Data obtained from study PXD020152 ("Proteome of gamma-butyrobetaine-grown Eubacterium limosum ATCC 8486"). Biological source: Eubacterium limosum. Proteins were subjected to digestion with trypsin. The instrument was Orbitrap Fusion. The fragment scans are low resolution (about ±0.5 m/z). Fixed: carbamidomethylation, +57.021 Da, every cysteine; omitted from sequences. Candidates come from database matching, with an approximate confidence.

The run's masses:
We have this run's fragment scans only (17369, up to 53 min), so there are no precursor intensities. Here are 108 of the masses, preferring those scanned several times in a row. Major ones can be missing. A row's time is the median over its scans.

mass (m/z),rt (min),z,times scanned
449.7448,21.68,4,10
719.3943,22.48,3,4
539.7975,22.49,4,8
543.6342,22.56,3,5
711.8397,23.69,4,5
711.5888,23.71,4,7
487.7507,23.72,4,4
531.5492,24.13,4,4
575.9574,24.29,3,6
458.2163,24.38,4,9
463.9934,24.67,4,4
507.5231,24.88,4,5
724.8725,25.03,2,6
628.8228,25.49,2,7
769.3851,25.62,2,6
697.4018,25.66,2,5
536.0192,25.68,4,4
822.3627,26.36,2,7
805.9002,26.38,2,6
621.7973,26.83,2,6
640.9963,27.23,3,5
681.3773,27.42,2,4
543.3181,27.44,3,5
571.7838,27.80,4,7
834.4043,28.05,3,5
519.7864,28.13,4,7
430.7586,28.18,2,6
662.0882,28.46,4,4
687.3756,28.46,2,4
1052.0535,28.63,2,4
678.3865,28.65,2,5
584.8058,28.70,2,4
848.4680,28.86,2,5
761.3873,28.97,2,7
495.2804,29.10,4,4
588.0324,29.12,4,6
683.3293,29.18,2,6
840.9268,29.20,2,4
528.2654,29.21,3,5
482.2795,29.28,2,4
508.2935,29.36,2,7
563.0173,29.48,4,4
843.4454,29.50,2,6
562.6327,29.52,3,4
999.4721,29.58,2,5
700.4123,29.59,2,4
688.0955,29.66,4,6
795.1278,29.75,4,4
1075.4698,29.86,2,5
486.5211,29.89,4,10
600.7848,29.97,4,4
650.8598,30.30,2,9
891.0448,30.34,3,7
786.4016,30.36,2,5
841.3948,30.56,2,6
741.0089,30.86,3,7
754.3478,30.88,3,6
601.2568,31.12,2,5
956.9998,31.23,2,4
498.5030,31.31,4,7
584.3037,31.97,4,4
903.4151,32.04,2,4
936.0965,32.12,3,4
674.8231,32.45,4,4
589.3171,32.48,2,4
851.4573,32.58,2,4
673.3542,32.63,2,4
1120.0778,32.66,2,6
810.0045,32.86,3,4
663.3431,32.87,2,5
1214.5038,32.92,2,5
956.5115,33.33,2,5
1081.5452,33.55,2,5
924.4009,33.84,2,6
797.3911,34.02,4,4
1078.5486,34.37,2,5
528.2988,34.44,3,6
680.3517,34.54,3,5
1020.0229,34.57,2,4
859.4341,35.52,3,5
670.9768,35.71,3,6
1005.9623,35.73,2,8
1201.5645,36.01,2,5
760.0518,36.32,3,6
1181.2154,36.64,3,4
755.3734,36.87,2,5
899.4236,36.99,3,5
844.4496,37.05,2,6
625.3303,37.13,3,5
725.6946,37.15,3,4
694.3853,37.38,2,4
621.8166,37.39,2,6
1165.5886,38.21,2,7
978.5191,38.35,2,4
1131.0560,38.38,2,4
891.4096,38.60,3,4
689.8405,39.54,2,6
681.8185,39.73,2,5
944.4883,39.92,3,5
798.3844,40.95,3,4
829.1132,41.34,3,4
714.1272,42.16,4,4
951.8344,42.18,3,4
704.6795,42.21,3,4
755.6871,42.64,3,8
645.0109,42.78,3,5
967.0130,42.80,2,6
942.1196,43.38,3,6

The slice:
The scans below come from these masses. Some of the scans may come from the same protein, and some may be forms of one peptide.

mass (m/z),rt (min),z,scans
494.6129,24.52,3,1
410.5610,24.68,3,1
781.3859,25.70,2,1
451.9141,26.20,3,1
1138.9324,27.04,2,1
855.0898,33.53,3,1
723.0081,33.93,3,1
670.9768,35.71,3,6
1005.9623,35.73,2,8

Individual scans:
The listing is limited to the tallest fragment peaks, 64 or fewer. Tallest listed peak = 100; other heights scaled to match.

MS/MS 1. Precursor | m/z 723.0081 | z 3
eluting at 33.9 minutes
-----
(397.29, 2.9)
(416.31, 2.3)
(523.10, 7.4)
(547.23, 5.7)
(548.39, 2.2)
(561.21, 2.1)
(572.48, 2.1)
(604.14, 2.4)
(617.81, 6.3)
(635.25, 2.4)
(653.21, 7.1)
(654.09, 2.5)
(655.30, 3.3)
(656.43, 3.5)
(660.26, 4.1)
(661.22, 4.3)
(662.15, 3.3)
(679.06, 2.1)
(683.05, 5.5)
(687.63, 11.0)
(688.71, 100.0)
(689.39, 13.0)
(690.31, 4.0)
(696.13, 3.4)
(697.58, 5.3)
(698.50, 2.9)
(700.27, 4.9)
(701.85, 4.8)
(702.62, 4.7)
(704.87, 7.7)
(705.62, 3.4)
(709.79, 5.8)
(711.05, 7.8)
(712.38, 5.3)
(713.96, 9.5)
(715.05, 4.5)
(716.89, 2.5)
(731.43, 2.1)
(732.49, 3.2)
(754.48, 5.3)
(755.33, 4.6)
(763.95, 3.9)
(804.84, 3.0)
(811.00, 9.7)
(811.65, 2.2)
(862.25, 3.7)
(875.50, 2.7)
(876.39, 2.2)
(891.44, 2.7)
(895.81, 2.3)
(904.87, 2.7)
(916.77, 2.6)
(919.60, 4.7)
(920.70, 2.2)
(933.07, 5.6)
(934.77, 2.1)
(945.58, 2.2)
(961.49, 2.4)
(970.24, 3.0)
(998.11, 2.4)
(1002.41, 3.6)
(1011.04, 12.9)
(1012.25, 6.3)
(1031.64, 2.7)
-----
Suggested sequence: RYMPADEEELAMALEDGVK [confident, 99%]
Source protein: Selenate reductase subunit YgfK (B2M23_18870, A0AAC9QXC5)
Labelled peaks:
m/z 547.23: y5
m/z 660.26: y6
m/z 731.43: y7
m/z 811.00: b14^2+
m/z 1011.04: b18^2+

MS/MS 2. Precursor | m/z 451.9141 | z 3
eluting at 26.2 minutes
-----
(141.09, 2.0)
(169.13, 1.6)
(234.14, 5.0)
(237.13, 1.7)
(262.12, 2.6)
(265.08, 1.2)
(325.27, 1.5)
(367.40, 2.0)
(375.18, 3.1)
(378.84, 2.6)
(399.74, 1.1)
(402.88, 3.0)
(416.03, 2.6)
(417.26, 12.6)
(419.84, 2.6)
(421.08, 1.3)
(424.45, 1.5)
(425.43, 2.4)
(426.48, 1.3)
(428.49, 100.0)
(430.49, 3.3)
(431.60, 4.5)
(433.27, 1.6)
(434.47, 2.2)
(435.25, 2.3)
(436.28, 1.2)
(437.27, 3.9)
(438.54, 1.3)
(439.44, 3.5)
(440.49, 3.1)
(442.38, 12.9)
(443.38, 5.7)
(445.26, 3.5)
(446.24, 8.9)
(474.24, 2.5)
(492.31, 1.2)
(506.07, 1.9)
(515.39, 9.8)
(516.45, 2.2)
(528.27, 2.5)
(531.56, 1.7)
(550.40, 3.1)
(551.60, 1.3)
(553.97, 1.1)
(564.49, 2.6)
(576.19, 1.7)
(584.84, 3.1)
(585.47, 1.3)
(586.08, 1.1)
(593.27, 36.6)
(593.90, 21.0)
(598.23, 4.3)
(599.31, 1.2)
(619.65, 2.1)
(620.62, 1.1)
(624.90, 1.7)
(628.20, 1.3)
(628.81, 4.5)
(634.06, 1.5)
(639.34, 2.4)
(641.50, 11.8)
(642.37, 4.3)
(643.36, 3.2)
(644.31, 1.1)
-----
Suggested sequence: APGVENVHLVYR [confident, 98%]
Source protein: Selenate reductase subunit YgfK (B2M23_18870, A0AAC9QXC5)
Labelled peaks:
m/z 402.88: b8^2+
m/z 428.49: y11^3+
m/z 437.27: y3
m/z 446.24: p-18^3+
m/z 515.39: y8^2+
m/z 550.40: y4
m/z 593.27: y10^2+

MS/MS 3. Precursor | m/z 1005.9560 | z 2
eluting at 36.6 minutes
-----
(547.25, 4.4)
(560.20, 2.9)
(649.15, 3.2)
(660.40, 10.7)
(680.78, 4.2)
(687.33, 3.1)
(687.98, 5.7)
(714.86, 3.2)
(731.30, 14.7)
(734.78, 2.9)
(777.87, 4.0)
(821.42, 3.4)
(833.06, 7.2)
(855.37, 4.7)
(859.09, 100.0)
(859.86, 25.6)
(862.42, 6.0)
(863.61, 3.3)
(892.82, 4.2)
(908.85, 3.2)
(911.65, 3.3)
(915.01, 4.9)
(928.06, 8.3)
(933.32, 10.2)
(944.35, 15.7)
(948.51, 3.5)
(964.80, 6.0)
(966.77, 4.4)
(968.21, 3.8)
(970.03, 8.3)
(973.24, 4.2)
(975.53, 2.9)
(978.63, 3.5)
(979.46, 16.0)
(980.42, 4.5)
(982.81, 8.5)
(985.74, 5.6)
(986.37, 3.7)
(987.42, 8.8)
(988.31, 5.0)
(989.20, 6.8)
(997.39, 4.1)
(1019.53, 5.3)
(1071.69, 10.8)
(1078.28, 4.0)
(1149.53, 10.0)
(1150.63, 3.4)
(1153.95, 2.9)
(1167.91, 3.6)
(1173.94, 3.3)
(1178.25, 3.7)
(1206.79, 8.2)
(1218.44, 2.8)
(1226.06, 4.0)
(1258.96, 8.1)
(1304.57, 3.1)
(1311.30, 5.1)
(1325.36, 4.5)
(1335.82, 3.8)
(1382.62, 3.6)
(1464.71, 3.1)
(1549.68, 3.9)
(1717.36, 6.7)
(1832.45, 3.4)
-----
Relative to scan 1, this peptide measures about 156.11 Da lighter. Recurring here: that scan's y5, y6 and y7.
Suggested sequence: YMPADEEELAMALEDGVK [probable, 90%]
Source protein: Selenate reductase subunit YgfK (B2M23_18870, A0AAC9QXC5)
Labelled peaks:
m/z 547.25: y5
m/z 560.20: b5-18
m/z 660.40: y6
m/z 731.30: y7
m/z 859.09: y16^2+
m/z 862.42: y8
m/z 863.61: y8 13C
m/z 933.32: y9
m/z 1078.28: b9
m/z 1149.53: b10
m/z 1150.63: b10 13C
m/z 1304.57: y12
m/z 1464.71: b13

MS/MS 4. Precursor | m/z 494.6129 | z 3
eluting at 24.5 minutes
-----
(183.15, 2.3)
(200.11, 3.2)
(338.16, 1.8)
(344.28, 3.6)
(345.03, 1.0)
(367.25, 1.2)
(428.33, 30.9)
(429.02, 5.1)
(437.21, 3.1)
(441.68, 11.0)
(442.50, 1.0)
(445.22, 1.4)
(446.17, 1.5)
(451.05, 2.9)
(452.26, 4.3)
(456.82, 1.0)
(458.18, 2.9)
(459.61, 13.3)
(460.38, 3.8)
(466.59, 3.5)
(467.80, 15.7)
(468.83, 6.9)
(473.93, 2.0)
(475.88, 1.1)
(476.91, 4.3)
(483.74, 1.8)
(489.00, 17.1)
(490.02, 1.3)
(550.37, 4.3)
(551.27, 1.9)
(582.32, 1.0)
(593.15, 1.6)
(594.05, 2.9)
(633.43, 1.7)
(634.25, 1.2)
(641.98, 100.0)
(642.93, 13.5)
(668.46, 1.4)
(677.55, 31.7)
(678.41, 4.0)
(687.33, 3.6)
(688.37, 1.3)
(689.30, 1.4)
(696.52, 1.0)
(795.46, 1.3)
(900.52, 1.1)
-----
Compared with scan 2, the neutral mass is about 128.10 Da heavier. Recurring here: that scan's y3, y4 and y11^3+. Shifted by that mass, divided by the ion's charge: scan 2's b8^2+ to 466.59 (b9^2+ here).
Suggested sequence: KAPGVENVHLVYR [confident, 99%]
Source protein: Selenate reductase subunit YgfK (B2M23_18870, A0AAC9QXC5)
Labelled peaks:
m/z 183.15: b2-17
m/z 200.11: b2
m/z 428.33: y11^3+
m/z 437.21: y3
m/z 441.68: y7-18^2+
m/z 451.05: y7^2+
m/z 466.59: b9^2+
m/z 489.00: p-18^3+
m/z 550.37: y4
m/z 551.27: y4 13C
m/z 641.98: y11^2+
m/z 677.55: y12^2+
m/z 687.33: y5
m/z 688.37: y5 13C

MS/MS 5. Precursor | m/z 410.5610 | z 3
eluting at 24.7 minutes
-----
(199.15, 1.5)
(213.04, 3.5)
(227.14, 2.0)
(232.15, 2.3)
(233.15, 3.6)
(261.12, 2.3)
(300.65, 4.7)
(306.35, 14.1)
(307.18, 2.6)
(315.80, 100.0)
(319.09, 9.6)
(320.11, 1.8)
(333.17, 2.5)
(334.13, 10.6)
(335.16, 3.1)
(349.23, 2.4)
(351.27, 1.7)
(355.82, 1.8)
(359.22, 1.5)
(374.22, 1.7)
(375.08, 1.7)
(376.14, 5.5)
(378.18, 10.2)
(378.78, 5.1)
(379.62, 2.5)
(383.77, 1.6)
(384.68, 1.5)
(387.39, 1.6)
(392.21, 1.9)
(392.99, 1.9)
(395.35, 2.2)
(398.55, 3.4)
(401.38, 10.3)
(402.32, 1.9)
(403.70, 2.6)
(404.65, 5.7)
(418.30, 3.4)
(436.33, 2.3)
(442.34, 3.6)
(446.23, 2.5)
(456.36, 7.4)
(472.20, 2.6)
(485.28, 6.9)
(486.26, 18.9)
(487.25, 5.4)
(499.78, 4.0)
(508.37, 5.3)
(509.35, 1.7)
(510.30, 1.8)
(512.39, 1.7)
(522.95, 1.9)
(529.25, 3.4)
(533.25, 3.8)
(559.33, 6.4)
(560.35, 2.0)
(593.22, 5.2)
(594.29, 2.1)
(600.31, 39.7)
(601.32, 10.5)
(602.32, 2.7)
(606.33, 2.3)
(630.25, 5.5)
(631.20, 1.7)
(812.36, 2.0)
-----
Suggested sequence: KMVLGAPDVSGR [confident, 99%]
Source protein: Selenate reductase subunit YgfK (B2M23_18870, A0AAC9QXC5)
Labelled peaks:
m/z 300.65: b6^2+
m/z 315.80: y6^2+
m/z 319.09: y3
m/z 349.23: b7^2+
m/z 418.30: y4
m/z 436.33: y9^2+
m/z 456.36: b9^2+
m/z 472.20: b4
m/z 486.26: y10^2+
m/z 499.78: b10^2+
m/z 529.25: b5
m/z 533.25: y5
m/z 600.31: b6
m/z 601.32: b6 13C
m/z 630.25: y6
m/z 631.20: y6 13C
m/z 812.36: b8

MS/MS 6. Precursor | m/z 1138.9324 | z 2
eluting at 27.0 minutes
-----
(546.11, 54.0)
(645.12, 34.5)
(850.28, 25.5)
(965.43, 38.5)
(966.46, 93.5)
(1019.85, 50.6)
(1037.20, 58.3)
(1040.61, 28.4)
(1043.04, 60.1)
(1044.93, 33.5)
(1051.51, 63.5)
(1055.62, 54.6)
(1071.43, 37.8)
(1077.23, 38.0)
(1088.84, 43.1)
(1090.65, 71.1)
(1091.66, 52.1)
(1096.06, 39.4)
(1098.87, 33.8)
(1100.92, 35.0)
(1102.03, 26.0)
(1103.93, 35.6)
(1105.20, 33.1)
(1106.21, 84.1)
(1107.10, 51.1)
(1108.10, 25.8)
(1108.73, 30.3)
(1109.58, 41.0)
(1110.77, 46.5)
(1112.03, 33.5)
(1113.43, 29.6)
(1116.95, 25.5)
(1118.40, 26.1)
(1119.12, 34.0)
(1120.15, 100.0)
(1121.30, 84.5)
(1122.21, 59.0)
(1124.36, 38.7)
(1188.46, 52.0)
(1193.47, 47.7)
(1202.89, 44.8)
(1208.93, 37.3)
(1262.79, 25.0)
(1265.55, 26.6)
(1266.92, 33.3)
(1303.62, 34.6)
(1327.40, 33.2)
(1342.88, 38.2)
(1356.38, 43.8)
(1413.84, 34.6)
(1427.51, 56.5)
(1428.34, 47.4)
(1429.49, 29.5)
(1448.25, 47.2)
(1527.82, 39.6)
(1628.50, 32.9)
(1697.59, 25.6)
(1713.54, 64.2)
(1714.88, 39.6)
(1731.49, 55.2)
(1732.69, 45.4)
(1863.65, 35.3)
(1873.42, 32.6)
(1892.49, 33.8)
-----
Suggested sequence: CLECSTVCESCMDVCPNR [probable, 90%]
Source protein: Selenate reductase subunit YgfK (B2M23_18870, A0AAC9QXC5)
Labelled peaks:
m/z 546.11: y4
m/z 645.12: y5
m/z 850.28: b7
m/z 1051.51: y8
m/z 1427.51: y11
m/z 1428.34: y11 13C
m/z 1697.59: y14-17
m/z 1714.88: y14
m/z 1731.49: b14
m/z 1732.69: b14 13C

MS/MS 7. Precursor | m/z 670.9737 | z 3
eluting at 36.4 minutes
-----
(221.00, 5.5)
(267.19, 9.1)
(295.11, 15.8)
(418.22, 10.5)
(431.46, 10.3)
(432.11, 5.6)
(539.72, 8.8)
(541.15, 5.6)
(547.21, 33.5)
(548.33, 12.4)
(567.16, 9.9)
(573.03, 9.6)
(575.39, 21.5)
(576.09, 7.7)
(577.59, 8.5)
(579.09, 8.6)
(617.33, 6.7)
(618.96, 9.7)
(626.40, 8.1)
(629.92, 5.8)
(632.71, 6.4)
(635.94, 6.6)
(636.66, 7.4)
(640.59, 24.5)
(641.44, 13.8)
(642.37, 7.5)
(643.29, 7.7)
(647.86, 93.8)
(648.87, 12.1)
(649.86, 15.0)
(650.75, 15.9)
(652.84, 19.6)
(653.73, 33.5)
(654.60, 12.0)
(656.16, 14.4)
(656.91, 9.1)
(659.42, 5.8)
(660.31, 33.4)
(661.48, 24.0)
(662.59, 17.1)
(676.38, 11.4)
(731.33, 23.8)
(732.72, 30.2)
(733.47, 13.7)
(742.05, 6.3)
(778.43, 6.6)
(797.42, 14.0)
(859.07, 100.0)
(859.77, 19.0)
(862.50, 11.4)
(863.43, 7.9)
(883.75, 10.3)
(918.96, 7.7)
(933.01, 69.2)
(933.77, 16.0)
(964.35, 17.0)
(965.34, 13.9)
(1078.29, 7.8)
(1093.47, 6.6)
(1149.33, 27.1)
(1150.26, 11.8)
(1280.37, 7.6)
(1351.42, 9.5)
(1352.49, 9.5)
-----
The same neutral mass as scan 3, in a different charge state and at about the same time. The peaks in common include scan 3's b9, b10, y5, y6, y7, y8 and y16^2+.
Suggested sequence: YMPADEEELAMALEDGVK [confident, 99%]
Source protein: Selenate reductase subunit YgfK (B2M23_18870, A0AAC9QXC5)
Labelled peaks:
m/z 295.11: b2
m/z 418.22: y4
m/z 539.72: b9^2+
m/z 547.21: y5
m/z 548.33: y5 13C
m/z 575.39: b10^2+
m/z 640.59: b11^2+
m/z 643.29: y6-17
m/z 652.84: y12^2+
m/z 660.31: y6
m/z 676.38: b12^2+
m/z 731.33: y7
m/z 732.72: b13^2+
m/z 797.42: b14^2+
m/z 859.07: y16^2+
m/z 862.50: y8
m/z 863.43: y8 13C
m/z 883.75: b16^2+
m/z 933.01: b17^2+
m/z 1078.29: b9
m/z 1149.33: b10
m/z 1150.26: b10 13C
m/z 1280.37: b11
m/z 1351.42: b12
m/z 1352.49: b12 13C

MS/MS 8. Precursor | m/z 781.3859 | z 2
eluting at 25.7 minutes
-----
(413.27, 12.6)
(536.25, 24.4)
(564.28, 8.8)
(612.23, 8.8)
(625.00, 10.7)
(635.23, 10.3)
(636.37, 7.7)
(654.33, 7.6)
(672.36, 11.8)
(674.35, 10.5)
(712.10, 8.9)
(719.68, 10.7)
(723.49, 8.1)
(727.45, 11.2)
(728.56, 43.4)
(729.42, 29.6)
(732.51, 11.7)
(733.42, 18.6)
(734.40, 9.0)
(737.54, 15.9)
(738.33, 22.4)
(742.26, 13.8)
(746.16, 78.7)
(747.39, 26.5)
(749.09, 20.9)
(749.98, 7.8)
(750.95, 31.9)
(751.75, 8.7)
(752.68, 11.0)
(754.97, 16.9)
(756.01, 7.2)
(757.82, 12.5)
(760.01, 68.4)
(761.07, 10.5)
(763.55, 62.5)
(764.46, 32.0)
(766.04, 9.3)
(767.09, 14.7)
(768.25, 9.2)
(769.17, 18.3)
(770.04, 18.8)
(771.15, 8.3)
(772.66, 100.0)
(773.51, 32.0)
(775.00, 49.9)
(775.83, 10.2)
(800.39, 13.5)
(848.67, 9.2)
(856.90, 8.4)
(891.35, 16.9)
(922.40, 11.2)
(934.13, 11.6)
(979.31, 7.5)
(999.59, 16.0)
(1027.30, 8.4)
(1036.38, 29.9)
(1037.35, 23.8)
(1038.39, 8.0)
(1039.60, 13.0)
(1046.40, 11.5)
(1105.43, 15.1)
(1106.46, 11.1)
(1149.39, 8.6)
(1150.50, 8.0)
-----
Suggested sequence: DVVVIGGGNTAM[+15.9949]DAAR [confident, 99%]
Source protein: Selenate reductase subunit YgfK (B2M23_18870, A0AAC9QXC5)
Labelled peaks:
m/z 413.27: b4
m/z 625.00: y13^2+
m/z 674.35: y14^2+
m/z 772.66: p-18^2+
m/z 922.40: y9
m/z 979.31: y10
m/z 1036.38: y11
m/z 1037.35: y11 13C
m/z 1149.39: y12

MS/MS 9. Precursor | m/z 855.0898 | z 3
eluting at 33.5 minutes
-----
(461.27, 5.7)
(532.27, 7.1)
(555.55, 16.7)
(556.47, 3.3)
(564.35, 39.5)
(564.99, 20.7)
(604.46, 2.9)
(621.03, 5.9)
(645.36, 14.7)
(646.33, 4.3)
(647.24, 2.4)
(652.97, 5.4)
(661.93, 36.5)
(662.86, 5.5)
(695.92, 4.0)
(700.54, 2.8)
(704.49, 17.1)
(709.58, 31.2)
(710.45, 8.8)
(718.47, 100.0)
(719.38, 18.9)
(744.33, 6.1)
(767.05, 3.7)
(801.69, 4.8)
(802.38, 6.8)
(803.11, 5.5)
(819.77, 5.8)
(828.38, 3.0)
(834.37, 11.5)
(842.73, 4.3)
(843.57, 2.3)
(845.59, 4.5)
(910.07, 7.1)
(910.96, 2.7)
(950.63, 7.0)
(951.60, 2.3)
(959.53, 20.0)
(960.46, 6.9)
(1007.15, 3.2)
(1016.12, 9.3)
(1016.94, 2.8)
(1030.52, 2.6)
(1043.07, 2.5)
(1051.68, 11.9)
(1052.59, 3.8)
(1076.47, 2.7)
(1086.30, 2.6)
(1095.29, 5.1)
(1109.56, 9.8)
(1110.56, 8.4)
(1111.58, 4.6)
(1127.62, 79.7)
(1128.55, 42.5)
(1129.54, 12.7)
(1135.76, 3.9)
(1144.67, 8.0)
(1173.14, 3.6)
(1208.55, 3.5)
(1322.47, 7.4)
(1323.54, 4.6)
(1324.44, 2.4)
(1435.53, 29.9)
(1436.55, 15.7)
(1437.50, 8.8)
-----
Suggested sequence: RSPENTDEFMDIPANTVIASVGAK selected as M+1 [confident, 99%]
Source protein: Selenate reductase subunit YgfK (B2M23_18870, A0AAC9QXC5)
Labelled peaks:
m/z 461.27: y5
m/z 532.27: y6
m/z 564.35: y12^2+
m/z 621.03: y13^2+
m/z 645.36: y7
m/z 646.33: y7 13C
m/z 661.93: b11^2+
m/z 718.47: b12^2+
m/z 767.05: b13^2+
m/z 802.38: b14^2+
m/z 845.59: y9
m/z 910.07: b16^2+
m/z 959.53: y10
m/z 960.46: y10 13C
m/z 1016.12: b18^2+
m/z 1030.52: y11
m/z 1051.68: b19^2+
m/z 1076.47: b9
m/z 1109.56: y12-18
m/z 1110.56: y12-18 13C
m/z 1127.62: y12
m/z 1128.55: y12 13C
m/z 1144.67: b21^2+
m/z 1173.14: b22^2+
m/z 1208.55: b23^2+
m/z 1322.47: b11
m/z 1323.54: b11 13C
m/z 1435.53: b12
m/z 1436.55: b12 13C

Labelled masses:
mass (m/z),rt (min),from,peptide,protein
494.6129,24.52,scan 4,KAPGVENVHLVYR,Selenate reductase subunit YgfK (A0AAC9QXC5)
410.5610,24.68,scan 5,KMVLGAPDVSGR,Selenate reductase subunit YgfK (A0AAC9QXC5)
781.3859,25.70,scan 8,DVVVIGGGNTAM[+15.9949]DAAR,Selenate reductase subunit YgfK (A0AAC9QXC5)
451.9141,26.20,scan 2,APGVENVHLVYR,Selenate reductase subunit YgfK (A0AAC9QXC5)
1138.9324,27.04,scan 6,CLECSTVCESCMDVCPNR,Selenate reductase subunit YgfK (A0AAC9QXC5)
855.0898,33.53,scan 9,RSPENTDEFMDIPANTVIASVGAK selected as M+1,Selenate reductase subunit YgfK (A0AAC9QXC5)
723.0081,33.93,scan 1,RYMPADEEELAMALEDGVK,Selenate reductase subunit YgfK (A0AAC9QXC5)
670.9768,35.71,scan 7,YMPADEEELAMALEDGVK,Selenate reductase subunit YgfK (A0AAC9QXC5)
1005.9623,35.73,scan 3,YMPADEEELAMALEDGVK,Selenate reductase subunit YgfK (A0AAC9QXC5)

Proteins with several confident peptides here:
- Scans 1, 2, 3, 4, 5, 6, 7, 8 and 9: 8 peptides of Selenate reductase subunit YgfK (B2M23_18870, A0AAC9QXC5). These scans cover residues 668-683, 687-699, 703-721, 740-775 and 876-893 of its 998 residues.